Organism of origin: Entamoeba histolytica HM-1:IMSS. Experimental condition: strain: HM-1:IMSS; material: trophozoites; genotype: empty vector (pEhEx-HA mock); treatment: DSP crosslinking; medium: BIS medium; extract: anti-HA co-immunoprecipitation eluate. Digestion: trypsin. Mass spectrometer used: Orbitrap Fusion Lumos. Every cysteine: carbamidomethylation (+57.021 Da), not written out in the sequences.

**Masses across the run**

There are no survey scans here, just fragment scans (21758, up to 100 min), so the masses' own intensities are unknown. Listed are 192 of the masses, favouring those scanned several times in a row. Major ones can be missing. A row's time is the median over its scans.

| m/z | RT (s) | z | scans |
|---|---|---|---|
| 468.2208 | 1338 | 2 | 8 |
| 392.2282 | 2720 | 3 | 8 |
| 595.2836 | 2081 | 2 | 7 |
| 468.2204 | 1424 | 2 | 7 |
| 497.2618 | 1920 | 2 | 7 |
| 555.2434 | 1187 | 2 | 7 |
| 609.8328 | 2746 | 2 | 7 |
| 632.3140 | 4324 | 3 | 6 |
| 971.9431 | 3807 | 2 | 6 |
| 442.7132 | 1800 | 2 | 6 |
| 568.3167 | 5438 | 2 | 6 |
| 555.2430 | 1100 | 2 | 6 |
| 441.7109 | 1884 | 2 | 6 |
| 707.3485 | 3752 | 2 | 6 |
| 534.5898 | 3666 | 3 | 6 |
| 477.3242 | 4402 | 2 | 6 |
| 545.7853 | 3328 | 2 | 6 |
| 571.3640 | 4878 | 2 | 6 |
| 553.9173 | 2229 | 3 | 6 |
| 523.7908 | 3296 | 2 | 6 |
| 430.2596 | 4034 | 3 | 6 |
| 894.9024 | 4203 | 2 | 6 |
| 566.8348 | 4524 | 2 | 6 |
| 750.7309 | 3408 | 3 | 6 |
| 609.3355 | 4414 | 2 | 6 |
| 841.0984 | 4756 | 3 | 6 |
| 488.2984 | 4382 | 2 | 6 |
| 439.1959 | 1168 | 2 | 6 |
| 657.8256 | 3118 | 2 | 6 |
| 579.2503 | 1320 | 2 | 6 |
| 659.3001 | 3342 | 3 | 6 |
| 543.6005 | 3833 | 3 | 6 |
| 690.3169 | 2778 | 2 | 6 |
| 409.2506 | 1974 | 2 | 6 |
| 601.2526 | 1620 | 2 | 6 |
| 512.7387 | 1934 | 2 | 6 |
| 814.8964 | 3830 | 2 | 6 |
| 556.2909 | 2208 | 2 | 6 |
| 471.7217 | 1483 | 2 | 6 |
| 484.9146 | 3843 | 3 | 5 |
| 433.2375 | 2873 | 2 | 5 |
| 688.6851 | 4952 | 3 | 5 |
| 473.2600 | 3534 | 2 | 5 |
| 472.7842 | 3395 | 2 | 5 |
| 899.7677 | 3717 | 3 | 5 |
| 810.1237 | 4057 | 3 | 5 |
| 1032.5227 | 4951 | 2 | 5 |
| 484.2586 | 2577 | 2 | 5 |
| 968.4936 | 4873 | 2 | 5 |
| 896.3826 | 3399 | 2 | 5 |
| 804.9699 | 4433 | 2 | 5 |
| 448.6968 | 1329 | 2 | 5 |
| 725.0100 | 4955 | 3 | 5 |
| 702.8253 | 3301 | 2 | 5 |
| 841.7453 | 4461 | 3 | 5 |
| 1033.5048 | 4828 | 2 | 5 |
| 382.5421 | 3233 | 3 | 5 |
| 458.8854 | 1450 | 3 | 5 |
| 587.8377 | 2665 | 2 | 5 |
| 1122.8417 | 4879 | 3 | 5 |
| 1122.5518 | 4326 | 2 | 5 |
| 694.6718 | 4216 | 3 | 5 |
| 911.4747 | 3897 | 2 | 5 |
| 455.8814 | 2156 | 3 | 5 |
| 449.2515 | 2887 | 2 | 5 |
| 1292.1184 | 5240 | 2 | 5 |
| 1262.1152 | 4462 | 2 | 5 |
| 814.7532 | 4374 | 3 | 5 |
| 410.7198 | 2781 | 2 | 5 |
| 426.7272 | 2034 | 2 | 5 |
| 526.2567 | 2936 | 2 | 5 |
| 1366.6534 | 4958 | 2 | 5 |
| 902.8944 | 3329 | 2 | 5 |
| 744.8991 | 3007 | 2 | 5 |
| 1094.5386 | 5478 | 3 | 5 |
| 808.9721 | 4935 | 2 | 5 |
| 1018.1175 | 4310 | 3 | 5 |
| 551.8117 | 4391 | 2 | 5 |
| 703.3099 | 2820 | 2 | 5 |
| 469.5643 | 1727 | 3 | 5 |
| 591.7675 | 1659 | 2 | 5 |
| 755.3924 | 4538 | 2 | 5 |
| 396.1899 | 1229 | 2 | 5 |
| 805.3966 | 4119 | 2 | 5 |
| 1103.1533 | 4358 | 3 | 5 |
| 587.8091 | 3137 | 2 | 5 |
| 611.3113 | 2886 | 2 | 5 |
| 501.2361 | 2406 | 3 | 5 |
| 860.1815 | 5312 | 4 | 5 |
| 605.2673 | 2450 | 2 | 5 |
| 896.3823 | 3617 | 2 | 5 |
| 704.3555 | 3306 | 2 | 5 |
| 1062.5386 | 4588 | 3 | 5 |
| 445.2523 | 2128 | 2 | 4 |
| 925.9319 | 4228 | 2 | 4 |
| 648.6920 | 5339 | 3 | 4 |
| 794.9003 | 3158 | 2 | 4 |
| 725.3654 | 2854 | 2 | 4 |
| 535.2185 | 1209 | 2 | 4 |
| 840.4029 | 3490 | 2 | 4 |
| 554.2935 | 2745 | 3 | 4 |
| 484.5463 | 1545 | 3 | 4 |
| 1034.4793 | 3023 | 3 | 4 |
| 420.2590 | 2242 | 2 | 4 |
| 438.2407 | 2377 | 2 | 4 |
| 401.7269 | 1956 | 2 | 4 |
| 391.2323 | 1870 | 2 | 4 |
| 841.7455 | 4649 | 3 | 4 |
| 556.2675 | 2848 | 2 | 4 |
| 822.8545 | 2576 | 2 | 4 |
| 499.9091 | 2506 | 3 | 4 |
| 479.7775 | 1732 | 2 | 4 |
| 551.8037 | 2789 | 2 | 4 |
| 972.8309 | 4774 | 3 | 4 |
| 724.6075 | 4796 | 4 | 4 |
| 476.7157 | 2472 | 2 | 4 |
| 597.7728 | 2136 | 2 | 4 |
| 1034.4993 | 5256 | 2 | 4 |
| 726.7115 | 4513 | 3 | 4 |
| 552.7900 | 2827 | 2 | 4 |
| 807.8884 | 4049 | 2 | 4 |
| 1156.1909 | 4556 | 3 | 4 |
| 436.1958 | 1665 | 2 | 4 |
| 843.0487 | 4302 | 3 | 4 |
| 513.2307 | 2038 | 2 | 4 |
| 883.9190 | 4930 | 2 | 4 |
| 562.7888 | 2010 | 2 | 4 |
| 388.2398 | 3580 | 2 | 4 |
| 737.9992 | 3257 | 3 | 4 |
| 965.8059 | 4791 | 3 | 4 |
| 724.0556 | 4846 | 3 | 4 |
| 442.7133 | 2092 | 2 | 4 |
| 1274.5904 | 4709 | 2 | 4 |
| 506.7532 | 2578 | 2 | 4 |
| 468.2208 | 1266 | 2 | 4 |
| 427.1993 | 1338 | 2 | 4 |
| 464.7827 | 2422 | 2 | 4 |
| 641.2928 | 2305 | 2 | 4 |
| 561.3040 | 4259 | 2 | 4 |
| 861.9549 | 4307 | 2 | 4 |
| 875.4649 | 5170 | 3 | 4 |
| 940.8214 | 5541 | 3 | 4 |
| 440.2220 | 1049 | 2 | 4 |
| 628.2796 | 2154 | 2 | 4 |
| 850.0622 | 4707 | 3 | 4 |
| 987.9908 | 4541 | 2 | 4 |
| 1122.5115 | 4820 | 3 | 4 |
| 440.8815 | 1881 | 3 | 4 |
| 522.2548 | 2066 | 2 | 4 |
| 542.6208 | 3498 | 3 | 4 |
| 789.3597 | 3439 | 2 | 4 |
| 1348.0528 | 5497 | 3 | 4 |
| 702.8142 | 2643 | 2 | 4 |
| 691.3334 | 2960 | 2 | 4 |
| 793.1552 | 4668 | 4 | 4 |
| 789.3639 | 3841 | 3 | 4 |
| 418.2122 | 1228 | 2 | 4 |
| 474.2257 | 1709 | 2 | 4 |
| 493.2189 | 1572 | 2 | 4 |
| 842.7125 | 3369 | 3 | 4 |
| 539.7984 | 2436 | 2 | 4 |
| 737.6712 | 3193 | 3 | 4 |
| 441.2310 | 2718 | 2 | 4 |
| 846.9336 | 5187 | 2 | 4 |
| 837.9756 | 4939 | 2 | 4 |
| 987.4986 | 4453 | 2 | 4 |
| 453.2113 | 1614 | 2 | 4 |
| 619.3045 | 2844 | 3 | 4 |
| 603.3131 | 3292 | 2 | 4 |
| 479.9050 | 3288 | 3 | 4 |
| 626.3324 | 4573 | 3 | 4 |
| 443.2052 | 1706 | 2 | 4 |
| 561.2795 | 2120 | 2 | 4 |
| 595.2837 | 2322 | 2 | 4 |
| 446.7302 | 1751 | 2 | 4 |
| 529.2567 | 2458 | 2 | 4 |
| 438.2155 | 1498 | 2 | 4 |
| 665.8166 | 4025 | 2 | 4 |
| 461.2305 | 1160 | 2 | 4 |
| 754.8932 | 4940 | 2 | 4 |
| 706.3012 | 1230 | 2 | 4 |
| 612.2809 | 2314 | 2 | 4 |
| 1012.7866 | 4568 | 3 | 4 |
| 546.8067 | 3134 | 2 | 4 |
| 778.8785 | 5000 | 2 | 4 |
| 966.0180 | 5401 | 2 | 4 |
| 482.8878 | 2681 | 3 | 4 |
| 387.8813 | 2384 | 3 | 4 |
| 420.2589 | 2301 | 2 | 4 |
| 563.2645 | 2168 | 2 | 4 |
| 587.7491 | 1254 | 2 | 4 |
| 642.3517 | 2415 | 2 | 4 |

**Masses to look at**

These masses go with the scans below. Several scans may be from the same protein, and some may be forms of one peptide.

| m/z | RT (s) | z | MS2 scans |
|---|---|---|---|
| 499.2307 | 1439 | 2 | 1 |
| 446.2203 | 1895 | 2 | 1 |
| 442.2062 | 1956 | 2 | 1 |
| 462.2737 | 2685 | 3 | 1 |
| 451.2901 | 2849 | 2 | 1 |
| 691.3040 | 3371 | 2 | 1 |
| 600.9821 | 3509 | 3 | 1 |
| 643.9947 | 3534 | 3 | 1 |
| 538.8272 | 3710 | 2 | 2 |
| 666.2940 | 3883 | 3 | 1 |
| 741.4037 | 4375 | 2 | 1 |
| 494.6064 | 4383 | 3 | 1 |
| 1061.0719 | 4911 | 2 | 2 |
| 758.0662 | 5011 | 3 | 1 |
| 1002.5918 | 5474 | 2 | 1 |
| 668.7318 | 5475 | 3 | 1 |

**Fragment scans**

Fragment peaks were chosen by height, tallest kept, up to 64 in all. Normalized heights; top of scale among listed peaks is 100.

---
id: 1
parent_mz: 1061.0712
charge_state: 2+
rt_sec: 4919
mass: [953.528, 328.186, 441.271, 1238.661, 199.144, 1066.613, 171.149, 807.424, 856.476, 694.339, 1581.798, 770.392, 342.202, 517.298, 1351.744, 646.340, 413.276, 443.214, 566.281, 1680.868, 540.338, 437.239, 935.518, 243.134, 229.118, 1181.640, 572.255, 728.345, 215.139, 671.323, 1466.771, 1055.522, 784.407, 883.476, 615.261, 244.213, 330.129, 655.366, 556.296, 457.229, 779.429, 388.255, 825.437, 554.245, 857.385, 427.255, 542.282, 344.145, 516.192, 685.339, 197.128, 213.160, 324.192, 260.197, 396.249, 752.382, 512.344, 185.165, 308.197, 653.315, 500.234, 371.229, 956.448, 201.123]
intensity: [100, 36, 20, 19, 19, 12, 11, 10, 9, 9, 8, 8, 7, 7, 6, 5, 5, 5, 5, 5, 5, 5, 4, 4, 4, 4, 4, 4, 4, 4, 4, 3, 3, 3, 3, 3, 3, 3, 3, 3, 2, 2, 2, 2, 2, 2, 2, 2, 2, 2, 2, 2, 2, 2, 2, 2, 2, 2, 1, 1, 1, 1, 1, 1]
Best candidate: VVEIVDDLGDIPPLEEQIK
Match probability: 99%
Protein: MIB/HERC2 domain-containing protein (EHI_188760, C4M2U3)
Assignments:
171.149 a2
185.165 IV-CO internal
199.144 b2
201.123 VE-CO internal
213.160 IV internal
215.139 EI-CO internal
229.118 VE internal
243.134 EI internal
260.197 y2
308.197 IPP internal
324.192 VEI-H2O internal
328.186 b3
330.129 VDD internal
342.202 VEI internal
344.145 DDL internal
371.229 y3-NH3
388.255 y3
413.276 a4
437.239 PPLE internal
441.271 b4
443.214 IVDD internal
457.229 EIVD internal
500.234 LEEQ internal
512.344 a5
517.298 y4
540.338 b5
566.281 PPLEE internal
646.340 y5
655.366 b6
694.339 PPLEEQ internal
752.382 b7-H2O
770.392 b7
856.476 y7
883.476 b8
935.518 y8-H2O
953.528 y8
1055.522 b10
1066.613 y9
1181.640 y10
1238.661 y11
1351.744 y12
1466.771 y13
1581.798 y14
1680.868 y15

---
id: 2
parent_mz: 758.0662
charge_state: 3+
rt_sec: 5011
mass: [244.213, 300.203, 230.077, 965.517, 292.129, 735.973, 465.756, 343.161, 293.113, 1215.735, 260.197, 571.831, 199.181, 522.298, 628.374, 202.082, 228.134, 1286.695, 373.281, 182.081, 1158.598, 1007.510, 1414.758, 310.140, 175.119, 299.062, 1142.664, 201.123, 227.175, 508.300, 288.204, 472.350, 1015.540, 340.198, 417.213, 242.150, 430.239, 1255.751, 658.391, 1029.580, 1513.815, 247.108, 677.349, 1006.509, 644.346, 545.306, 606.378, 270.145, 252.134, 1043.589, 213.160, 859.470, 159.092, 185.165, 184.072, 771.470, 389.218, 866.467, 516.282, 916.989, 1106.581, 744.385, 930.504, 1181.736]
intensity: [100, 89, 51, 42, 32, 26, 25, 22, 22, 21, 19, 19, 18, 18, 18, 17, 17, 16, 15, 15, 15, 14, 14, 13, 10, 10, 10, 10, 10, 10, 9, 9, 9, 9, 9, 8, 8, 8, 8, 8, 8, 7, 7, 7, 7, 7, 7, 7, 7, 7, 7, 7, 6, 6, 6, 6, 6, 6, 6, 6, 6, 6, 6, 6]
Best candidate: NDIPTAFVQKEEEIIQEIR
Match probability: 99%
Protein: SGNH hydrolase-type esterase domain-containing protein (EHI_014200, C4LXQ8)
Assignments:
175.119 y1
202.082 a2
230.077 b2
252.134 PTA-H2O internal
270.145 PTA internal
288.204 y2
343.161 b3
417.213 PTAF internal
516.282 PTAFV internal
545.306 y4
658.391 y5
771.470 y6
866.467 y14++
916.989 y15++
965.517 y16++
1158.598 y9
1286.695 y10
1414.758 y11
1513.815 y12

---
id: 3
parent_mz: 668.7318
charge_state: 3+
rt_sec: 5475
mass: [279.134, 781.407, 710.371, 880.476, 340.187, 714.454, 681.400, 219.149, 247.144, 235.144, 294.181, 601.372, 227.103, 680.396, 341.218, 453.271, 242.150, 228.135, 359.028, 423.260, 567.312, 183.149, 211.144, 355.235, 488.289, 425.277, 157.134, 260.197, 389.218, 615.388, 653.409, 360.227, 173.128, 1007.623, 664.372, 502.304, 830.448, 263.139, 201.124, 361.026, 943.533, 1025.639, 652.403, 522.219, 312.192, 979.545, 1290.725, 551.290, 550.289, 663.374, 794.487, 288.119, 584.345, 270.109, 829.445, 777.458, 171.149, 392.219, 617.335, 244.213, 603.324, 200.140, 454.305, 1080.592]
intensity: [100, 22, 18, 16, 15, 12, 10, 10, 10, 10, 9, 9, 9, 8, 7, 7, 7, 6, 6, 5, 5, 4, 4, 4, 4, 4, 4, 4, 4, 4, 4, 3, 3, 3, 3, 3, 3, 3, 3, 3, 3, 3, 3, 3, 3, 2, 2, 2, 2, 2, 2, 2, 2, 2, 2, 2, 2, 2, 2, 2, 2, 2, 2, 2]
Best candidate: VFLQILPLTVVAGTEYLK
Match probability: 99%
Protein: MIB/HERC2 domain-containing protein (EHI_188760, C4M2U3)
Assignments:
219.149 a2
228.135 VAG internal
247.144 b2
260.197 y2
270.109 GTE-H2O internal
288.119 GTE internal
294.181 PLT-H2O internal
312.192 PLT internal
355.235 LQI internal
360.227 b3
389.218 FLQ internal
423.260 y3
425.277 LPLT internal
488.289 b4
502.304 FLQI internal
584.345 b5-NH3
601.372 b5
710.371 y6
714.454 b6
781.407 y7
794.487 b7-NH3
880.476 y8
979.545 y9
1007.623 b9-H2O
1025.639 b9
1080.592 y10
1290.725 y12

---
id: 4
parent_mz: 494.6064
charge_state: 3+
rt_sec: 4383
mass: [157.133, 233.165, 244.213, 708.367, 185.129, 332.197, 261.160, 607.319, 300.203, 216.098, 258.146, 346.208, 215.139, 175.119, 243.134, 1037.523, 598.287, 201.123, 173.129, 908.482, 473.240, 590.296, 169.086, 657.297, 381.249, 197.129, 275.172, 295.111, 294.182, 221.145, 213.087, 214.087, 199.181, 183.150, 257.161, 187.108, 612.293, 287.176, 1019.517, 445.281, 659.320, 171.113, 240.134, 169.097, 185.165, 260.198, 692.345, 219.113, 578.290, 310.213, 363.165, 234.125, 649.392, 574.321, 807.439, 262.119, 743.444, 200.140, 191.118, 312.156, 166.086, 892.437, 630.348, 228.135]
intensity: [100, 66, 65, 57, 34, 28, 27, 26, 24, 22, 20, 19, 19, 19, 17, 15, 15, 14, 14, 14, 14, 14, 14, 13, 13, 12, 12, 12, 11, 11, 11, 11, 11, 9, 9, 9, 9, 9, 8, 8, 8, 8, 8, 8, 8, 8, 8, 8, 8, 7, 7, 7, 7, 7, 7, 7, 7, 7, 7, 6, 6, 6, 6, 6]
Best candidate: AIFIETVTNFAQK
Match probability: 99%
Protein: MIB/HERC2 domain-containing protein (EHI_188760, C4M2U3)
Assignments:
157.133 a2
185.129 b2
257.161 y2-H2O
258.146 y2-NH3
275.172 y2
332.197 b3
346.208 y3
363.165 TNF internal
445.281 b4
574.321 b5
590.296 y5-NH3
607.319 y5
708.367 y6
807.439 y7
908.482 y8
1019.517 y9-H2O
1037.523 y9

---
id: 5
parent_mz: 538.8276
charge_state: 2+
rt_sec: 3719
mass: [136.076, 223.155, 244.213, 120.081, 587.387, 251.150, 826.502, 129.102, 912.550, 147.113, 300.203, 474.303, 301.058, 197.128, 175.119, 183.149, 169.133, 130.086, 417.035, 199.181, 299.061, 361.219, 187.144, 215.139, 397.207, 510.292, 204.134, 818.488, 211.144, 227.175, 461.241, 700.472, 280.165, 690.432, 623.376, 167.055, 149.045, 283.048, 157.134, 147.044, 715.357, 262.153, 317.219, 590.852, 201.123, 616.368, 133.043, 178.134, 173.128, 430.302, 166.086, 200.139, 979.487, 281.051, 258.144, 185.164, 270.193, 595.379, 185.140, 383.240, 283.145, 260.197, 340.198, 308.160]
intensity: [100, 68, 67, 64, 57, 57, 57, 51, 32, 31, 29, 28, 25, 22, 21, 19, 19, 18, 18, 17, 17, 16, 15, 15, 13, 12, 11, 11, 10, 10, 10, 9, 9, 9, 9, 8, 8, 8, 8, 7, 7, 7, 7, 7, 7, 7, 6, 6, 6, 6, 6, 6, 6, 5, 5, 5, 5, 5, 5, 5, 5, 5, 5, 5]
Best candidate: HLPLGELLGK
Match probability: 99%
Protein: MIB/HERC2 domain-containing protein (EHI_188760, C4M2U3)
Assignments:
129.102 y1-H2O
130.086 y1-NH3
147.113 y1
204.134 y2
223.155 a2
251.150 b2
317.219 y3
397.207 PLGE internal
430.302 y4
510.292 PLGEL internal
616.368 y6
623.376 PLGELL internal
826.502 y8

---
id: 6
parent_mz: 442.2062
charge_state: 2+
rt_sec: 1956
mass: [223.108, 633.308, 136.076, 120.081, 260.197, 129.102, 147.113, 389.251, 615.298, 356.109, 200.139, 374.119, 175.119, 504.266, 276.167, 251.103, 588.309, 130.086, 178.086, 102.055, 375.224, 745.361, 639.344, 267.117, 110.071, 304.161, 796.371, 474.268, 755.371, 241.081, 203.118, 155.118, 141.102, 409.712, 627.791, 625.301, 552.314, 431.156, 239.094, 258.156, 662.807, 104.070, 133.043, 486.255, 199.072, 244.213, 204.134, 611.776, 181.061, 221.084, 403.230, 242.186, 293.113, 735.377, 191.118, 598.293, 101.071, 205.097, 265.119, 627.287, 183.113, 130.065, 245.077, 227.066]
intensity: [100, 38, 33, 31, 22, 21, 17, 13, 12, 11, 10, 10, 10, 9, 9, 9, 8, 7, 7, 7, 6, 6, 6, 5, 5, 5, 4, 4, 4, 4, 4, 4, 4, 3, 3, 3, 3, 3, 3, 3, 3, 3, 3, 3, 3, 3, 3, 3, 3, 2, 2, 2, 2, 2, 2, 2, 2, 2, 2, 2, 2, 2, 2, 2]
Best candidate: SYEEDLK
Match probability: 99%
Protein: MIB/HERC2 domain-containing protein (EHI_188760, C4M2U3)
Assignments:
102.055 immonium E
129.102 y1-H2O
130.086 y1-NH3
136.076 immonium Y
147.113 y1
223.108 a2
227.066 ED-H2O internal
242.186 y2-H2O
245.077 ED internal
251.103 b2
260.197 y2
265.119 YE-CO internal
293.113 YE internal
356.109 EED-H2O internal
374.119 EED internal
375.224 y3
486.255 y4-H2O
504.266 y4
615.298 y5-H2O
633.308 y5
796.371 y6
Likely also present: M[Oxidation]FNAVER (2+, m/z 441.71): y1 175.119, y2 304.161, y3 403.230, y4 474.268, y5 588.309, y6 735.377

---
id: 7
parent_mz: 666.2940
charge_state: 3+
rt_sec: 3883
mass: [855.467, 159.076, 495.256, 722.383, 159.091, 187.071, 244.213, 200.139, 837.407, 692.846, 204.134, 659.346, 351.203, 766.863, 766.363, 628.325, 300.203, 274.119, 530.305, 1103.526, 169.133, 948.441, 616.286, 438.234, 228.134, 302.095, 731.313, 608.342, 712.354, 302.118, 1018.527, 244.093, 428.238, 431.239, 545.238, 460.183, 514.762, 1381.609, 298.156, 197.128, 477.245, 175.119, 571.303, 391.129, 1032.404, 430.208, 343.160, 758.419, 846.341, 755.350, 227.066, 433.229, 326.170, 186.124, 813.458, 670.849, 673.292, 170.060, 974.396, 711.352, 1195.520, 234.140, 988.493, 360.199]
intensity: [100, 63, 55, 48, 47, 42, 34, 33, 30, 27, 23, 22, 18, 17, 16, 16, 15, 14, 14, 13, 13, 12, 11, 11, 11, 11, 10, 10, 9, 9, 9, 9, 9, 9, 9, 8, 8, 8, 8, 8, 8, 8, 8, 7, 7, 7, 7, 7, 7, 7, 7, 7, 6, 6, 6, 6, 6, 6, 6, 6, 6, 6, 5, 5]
Best candidate: GEDWKWDDQDGGIGSFGK
Match probability: 99%
Protein: MIB/HERC2 domain-containing protein (EHI_188760, C4M2U3)
Assignments:
159.076 a2
159.091 immonium W
186.124 y2-H2O
187.071 b2
204.134 y2
228.134 GGI internal
244.093 DQ internal
302.095 b3
343.160 DGGI internal
351.203 y3
430.208 DWK internal
438.234 y4
477.245 y5-H2O
495.256 y5
545.238 KWDD internal
608.342 y6
616.286 DWKW internal
722.383 y8
755.350 y14++
837.407 y9
948.441 y10-NH3
1032.404 b8
1195.520 y12
1381.609 y13

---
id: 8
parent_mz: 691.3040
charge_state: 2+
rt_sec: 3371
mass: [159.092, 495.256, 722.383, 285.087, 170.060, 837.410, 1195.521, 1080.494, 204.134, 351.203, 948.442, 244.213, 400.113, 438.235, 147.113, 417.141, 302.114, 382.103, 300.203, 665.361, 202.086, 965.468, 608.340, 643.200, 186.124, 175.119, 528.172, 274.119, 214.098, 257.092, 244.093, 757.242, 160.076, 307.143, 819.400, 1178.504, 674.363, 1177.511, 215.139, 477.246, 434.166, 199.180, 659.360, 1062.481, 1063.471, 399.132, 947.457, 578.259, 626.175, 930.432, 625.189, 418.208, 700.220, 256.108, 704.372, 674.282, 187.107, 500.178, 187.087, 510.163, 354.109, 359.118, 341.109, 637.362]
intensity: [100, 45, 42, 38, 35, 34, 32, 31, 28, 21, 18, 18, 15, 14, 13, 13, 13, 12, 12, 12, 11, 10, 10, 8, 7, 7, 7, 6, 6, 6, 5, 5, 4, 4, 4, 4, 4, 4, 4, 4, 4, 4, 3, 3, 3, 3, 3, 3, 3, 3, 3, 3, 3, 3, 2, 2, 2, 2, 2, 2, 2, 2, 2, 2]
Against scan 7, the neutral mass is about 615.27 Da lighter. Shared peaks include that scan's y2, y3, y4, y5, y6, y8, y9 and y12. Shifted by that mass: that scan's b8 to 417.141 (b3 here).
Best candidate: WDDQDGGIGSFGK
Match probability: 99%
Protein: MIB/HERC2 domain-containing protein (EHI_188760, C4M2U3)
Assignments:
147.113 y1
159.092 immonium W
186.124 y2-H2O
187.107 y2-NH3
204.134 y2
244.093 DQ internal
274.119 a2
302.114 b2
351.203 y3
359.118 DDQ internal
399.132 b3-H2O
417.141 b3
438.235 y4
477.246 y5-H2O
495.256 y5
528.172 b4-NH3
608.340 y6
643.200 b5-NH3
665.361 y7
700.220 b6-NH3
704.372 y8-H2O
722.383 y8
757.242 b7-NH3
819.400 y9-H2O
837.410 y9
947.457 y10-H2O
948.442 y10-NH3
965.468 y10
1062.481 y11-H2O
1063.471 y11-NH3
1080.494 y11
1177.511 y12-H2O
1178.504 y12-NH3
1195.521 y12

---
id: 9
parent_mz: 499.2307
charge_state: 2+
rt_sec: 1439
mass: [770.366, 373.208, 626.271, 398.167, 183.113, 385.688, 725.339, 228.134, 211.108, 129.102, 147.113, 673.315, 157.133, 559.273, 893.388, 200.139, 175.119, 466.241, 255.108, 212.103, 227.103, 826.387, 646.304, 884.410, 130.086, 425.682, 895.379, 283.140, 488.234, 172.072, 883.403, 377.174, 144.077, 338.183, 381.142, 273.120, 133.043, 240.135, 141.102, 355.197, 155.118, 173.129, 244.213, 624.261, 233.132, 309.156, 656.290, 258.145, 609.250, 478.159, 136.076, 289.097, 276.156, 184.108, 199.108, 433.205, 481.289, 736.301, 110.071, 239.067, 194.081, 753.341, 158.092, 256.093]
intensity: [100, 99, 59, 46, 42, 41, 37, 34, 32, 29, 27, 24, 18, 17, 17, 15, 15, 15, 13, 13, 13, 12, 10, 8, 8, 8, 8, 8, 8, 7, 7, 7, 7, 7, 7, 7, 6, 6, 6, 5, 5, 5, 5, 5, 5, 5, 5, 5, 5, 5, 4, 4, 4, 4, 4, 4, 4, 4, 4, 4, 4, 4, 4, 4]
Best candidate: NGTVCQYR
Match probability: 99%
Protein: MIB/HERC2 domain-containing protein (EHI_188760, C4M2U3)
Assignments:
133.043 immonium C(cam)
136.076 immonium Y
144.077 a2
158.092 y1-NH3
172.072 b2
175.119 y1
240.135 GTV-H2O internal
255.108 b3-H2O
256.093 b3-NH3
258.145 GTV internal
273.120 b3
338.183 y2
433.205 y7-H2O++
466.241 y3
609.250 y4-NH3
626.271 y4
725.339 y5
826.387 y6
883.403 y7
Likely also present: LNPNADPEK (2+, m/z 499.25): y1 147.113, b2 228.134, y2 276.156, y3 373.208, y4 488.234, y5 559.273, y6 673.315, y7 770.366, y8 884.410

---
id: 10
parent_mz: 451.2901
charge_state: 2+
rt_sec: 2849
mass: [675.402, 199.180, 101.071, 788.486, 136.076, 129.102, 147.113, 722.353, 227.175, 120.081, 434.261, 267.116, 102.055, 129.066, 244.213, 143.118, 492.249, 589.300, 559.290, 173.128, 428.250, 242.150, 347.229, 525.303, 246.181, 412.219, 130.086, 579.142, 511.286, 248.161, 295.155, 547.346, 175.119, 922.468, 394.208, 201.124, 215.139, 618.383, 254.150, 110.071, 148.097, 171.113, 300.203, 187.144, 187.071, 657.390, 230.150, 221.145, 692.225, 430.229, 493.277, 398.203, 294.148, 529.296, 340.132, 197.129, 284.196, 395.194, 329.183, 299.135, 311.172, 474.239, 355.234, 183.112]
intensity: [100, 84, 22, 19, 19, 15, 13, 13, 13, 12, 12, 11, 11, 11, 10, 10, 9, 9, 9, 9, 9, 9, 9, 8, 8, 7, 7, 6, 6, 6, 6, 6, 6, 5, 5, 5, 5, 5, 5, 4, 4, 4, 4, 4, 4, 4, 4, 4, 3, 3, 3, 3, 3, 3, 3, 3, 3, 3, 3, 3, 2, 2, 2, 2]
Best candidate: IIGALSTVK
Match probability: 99%
Protein: MIB/HERC2 domain-containing protein (EHI_188760, C4M2U3)
Assignments:
101.071 GA-CO internal
129.066 GA internal
129.102 y1-H2O
130.086 y1-NH3
143.118 IG-CO internal
147.113 y1
171.113 IG internal
173.128 LS-CO internal
183.112 LS-H2O internal
199.180 a2
201.124 LS internal
227.175 b2
242.150 IGA internal
246.181 y2
284.196 b3
329.183 GALS internal
347.229 y3
355.234 b4
434.261 y4
547.346 y5
618.383 y6
657.390 y7-H2O
675.402 y7
788.486 y8

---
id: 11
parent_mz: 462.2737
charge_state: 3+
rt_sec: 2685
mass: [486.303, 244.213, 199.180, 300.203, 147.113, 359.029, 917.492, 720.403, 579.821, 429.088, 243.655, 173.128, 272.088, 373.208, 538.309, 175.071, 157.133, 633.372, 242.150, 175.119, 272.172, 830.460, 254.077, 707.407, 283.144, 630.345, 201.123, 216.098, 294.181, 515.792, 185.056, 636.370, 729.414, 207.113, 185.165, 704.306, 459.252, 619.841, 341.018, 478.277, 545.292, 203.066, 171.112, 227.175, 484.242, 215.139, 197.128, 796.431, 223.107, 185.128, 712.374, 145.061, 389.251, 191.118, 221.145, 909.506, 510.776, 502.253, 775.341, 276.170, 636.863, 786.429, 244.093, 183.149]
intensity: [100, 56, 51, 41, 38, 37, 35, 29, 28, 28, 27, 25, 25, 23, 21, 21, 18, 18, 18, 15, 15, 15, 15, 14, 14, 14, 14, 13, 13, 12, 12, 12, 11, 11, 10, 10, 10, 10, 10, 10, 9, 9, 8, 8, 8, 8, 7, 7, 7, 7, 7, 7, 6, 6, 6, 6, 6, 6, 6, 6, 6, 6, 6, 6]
Relative to scan 10, this peptide measures about 483.23 Da heavier. Recurring here: scan 10's b2 and y1. Moved by the same mass: that scan's y2 to 729.414 (y6 here), y3 to 830.460 (y7 here), y4 to 917.492 (y8 here).
Best candidate: IIGALSTVKEPEK
Match probability: 99%
Protein: MIB/HERC2 domain-containing protein (EHI_188760, C4M2U3)
Assignments:
147.113 y1
199.180 a2
227.175 b2
242.150 IGA internal
373.208 y3
459.252 y8++
484.242 y4-H2O
502.253 y4
515.792 y9++
579.821 y11++
630.345 y5
636.370 y12++
729.414 y6
830.460 y7
917.492 y8

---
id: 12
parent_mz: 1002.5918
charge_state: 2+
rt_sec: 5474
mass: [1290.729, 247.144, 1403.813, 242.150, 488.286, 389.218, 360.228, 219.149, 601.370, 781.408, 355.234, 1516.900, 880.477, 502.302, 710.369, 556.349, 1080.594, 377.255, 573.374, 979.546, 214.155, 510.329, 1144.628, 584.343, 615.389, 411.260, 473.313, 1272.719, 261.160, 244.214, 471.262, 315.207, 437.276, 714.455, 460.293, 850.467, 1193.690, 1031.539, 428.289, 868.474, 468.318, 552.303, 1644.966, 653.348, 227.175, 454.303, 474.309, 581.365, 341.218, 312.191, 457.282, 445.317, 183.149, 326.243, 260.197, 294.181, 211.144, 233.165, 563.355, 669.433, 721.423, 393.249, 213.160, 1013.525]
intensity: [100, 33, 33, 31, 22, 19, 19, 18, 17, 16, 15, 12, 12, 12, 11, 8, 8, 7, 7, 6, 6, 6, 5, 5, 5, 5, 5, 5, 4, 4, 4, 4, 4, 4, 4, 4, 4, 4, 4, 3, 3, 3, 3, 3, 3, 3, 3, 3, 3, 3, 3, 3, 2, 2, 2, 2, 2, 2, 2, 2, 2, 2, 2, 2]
The same neutral mass as scan 3, in a different charge state and at about the same time. The peaks in common include scan 3's b6, y2, y6, y7, y8, y9, y10 and y12.
Best candidate: VFLQILPLTVVAGTEYLK
Match probability: 99%
Protein: MIB/HERC2 domain-containing protein (EHI_188760, C4M2U3)
Assignments:
183.149 LP-CO internal
211.144 LP internal
214.155 LQ-CO internal
219.149 a2
227.175 IL internal
233.165 FL-CO internal
242.150 LQ internal
247.144 b2
260.197 y2
261.160 FL internal
294.181 PLT-H2O internal
312.191 PLT internal
355.234 LQI internal
360.228 b3
389.218 FLQ internal
411.260 PLTV internal
460.293 a4
468.318 LQIL internal
471.262 b4-NH3
488.286 b4
502.302 FLQI internal
510.329 PLTVV internal
552.303 y4
573.374 a5
581.365 PLTVVA internal
584.343 b5-NH3
601.370 b5
653.348 y5
710.369 y6
714.455 b6
781.408 y7
880.477 y8
979.546 y9
1080.594 y10
1272.719 y12-H2O
1290.729 y12
1403.813 y13
1516.900 y14
1644.966 y15

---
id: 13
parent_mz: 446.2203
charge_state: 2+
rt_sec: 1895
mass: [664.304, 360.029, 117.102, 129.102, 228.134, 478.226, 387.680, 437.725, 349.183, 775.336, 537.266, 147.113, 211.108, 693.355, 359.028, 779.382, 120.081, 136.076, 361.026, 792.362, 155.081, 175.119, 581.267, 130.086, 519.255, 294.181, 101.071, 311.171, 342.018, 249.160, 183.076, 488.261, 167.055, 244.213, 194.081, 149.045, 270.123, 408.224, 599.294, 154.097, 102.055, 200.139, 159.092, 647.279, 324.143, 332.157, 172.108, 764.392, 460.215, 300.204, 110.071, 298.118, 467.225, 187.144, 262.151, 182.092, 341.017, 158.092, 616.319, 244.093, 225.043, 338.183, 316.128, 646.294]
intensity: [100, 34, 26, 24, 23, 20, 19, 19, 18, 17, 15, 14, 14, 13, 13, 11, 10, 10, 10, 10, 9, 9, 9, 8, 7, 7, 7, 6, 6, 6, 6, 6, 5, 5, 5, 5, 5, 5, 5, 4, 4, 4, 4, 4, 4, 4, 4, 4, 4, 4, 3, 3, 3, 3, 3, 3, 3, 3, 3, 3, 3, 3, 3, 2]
Best candidate: VQWESSR
Match probability: 99%
Protein: MIB/HERC2 domain-containing protein (EHI_188760, C4M2U3)
Assignments:
101.071 immonium Q
102.055 immonium E
158.092 y1-NH3
159.092 immonium W
175.119 y1
200.139 a2
211.108 b2-NH3
228.134 b2
262.151 y2
298.118 WE-H2O internal
316.128 WE internal
324.143 y5-NH3++
332.157 y3-NH3
349.183 y3
387.680 y6-H2O++
460.215 y4-H2O
478.226 y4
646.294 y5-H2O
647.279 y5-NH3
664.304 y5
775.336 y6-NH3
792.362 y6
Likely also present: QAGVENFK (2+, m/z 446.73): y1 147.113, y2 294.181, y3 408.224, y4 537.266, y6 693.355, y7 764.392

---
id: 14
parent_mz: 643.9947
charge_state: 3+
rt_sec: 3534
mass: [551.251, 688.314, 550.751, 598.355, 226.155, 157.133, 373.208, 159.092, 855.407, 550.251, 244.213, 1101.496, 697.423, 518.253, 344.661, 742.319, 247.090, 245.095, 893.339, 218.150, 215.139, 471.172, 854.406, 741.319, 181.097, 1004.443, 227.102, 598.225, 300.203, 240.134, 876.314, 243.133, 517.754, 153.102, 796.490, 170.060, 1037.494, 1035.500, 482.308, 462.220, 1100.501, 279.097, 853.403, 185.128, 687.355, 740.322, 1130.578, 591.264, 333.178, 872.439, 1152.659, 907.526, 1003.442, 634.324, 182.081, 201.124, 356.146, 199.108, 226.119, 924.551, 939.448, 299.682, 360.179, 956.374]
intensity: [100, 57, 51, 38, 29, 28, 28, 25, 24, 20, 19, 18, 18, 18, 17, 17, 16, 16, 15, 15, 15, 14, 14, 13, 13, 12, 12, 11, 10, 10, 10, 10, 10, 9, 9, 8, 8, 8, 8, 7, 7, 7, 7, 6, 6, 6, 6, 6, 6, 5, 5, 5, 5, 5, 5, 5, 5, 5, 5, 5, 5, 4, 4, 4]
Best candidate: WGGENAYDLQVVPKPKE
Match probability: 99%
Protein: MIB/HERC2 domain-containing protein (EHI_188760, C4M2U3)
Assignments:
159.092 immonium W
299.682 y5++
373.208 y3
598.225 b6-NH3
598.355 y5
697.423 y6
796.490 y7
872.439 y16++
876.314 b8-NH3
893.339 b8
907.526 y8-NH3
924.551 y8
1152.659 y10

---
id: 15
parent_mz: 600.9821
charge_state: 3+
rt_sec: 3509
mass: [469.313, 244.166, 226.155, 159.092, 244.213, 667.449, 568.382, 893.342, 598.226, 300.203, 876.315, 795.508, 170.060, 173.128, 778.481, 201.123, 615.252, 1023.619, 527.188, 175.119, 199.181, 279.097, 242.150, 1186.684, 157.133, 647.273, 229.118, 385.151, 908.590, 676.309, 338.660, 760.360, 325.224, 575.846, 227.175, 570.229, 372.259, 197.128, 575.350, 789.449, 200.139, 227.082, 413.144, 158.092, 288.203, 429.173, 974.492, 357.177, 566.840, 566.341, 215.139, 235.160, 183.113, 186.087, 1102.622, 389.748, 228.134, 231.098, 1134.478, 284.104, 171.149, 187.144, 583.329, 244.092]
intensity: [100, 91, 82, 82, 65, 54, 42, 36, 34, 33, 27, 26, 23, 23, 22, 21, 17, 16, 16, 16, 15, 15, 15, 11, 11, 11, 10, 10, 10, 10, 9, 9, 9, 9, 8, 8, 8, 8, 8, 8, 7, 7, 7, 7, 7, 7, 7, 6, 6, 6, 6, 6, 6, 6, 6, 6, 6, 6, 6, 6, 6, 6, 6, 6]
Compared with scan 14, this peptide measures about 129.04 Da lighter. Recurring here: scan 14's b8. Shifted by that mass, divided by the ion's charge: scan 14's y3 to 244.166 (y2 here), y5 to 469.313 (y4 here), y5++ to 235.160 (y4++ here), y6 to 568.382 (y5 here), y7 to 667.449 (y6 here).
Best candidate: WGGENAYDLQVVPKPK
Match probability: 99%
Protein: MIB/HERC2 domain-containing protein (EHI_188760, C4M2U3)
Assignments:
158.092 NA-CO internal
159.092 immonium W
186.087 NA internal
197.128 VP internal
200.139 QV-CO internal
201.123 DL-CO internal
226.155 y2-H2O
228.134 QV internal
229.118 DL internal
235.160 y4++
242.150 LQ internal
244.092 EN internal
244.166 y2
279.097 YD internal
325.224 VPK internal
357.177 DLQ internal
372.259 y3
389.748 y7-NH3++
469.313 y4
527.188 b5-NH3
568.382 y5
598.226 b6-NH3
615.252 b6
667.449 y6
778.481 y7-NH3
795.508 y7
876.315 b8-NH3
893.342 b8
908.590 y8
1023.619 y9
1134.478 b10
1186.684 y10

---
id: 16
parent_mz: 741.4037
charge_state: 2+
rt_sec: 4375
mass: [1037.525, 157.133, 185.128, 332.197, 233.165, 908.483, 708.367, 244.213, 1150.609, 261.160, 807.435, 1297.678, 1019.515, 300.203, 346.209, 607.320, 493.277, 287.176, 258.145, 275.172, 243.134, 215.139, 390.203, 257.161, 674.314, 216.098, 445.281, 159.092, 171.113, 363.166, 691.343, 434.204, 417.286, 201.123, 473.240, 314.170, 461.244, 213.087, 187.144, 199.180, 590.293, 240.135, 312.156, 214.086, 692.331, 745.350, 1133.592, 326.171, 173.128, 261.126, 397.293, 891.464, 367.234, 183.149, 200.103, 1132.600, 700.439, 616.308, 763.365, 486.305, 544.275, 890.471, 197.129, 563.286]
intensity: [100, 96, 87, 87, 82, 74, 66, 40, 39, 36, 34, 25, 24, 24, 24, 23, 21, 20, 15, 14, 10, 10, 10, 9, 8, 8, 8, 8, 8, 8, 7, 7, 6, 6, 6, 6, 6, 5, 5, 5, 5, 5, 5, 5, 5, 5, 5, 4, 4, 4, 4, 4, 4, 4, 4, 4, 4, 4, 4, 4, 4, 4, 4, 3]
Same neutral mass as scan 4, at another charge and at about the same time. Shared peaks include scan 4's b4, y2, y3, y5, y6, y7, y8 and y9.
Best candidate: AIFIETVTNFAQK
Match probability: 99%
Protein: MIB/HERC2 domain-containing protein (EHI_188760, C4M2U3)
Assignments:
157.133 a2
173.128 TV-CO internal
185.128 b2
200.103 AQ internal
201.123 TV internal
215.139 IE-CO internal
216.098 TN internal
233.165 IF-CO internal
243.134 IE internal
257.161 y2-H2O
258.145 y2-NH3
261.160 IF internal
275.172 y2
332.197 b3
346.209 y3
363.166 TNF internal
390.203 FIE internal
417.286 a4
434.204 TNFA internal
445.281 b4
493.277 y4
590.293 y5-NH3
607.320 y5
691.343 y6-NH3
708.367 y6
807.435 y7
890.471 y8-H2O
891.464 y8-NH3
908.483 y8
1019.515 y9-H2O
1037.525 y9
1132.600 y10-H2O
1133.592 y10-NH3
1150.609 y10
1297.678 y11

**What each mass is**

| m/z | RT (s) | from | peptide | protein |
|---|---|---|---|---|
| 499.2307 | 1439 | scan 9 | NGTVCQYR | MIB/HERC2 domain-containing protein (C4M2U3) |
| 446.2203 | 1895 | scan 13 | VQWESSR | MIB/HERC2 domain-containing protein (C4M2U3) |
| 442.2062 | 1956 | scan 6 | SYEEDLK | MIB/HERC2 domain-containing protein (C4M2U3) |
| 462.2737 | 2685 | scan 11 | IIGALSTVKEPEK | MIB/HERC2 domain-containing protein (C4M2U3) |
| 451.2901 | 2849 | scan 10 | IIGALSTVK | MIB/HERC2 domain-containing protein (C4M2U3) |
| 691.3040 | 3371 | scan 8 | WDDQDGGIGSFGK | MIB/HERC2 domain-containing protein (C4M2U3) |
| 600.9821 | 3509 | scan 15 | WGGENAYDLQVVPKPK | MIB/HERC2 domain-containing protein (C4M2U3) |
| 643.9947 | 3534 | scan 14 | WGGENAYDLQVVPKPKE | MIB/HERC2 domain-containing protein (C4M2U3) |
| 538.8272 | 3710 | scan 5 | HLPLGELLGK | MIB/HERC2 domain-containing protein (C4M2U3) |
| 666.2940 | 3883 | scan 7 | GEDWKWDDQDGGIGSFGK | MIB/HERC2 domain-containing protein (C4M2U3) |
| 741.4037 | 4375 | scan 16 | AIFIETVTNFAQK | MIB/HERC2 domain-containing protein (C4M2U3) |
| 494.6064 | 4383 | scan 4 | AIFIETVTNFAQK | MIB/HERC2 domain-containing protein (C4M2U3) |
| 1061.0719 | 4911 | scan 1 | VVEIVDDLGDIPPLEEQIK | MIB/HERC2 domain-containing protein (C4M2U3) |
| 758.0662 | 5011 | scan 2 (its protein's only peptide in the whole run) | NDIPTAFVQKEEEIIQEIR | SGNH hydrolase-type esterase domain-containing protein (C4LXQ8) (rests on one peptide) |
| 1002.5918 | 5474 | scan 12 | VFLQILPLTVVAGTEYLK | MIB/HERC2 domain-containing protein (C4M2U3) |
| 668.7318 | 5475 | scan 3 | VFLQILPLTVVAGTEYLK | MIB/HERC2 domain-containing protein (C4M2U3) |

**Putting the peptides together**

- Scans 1, 3, 4, 5, 6, 7, 8, 9, 10, 11, 12, 13, 14, 15 and 16: 13 peptides of MIB/HERC2 domain-containing protein (EHI_188760, C4M2U3). These scans cover residues 13-25, 33-57, 70-82, 90-99, 104-121, 133-139, 156-174 and 221-245 of its 245 residues.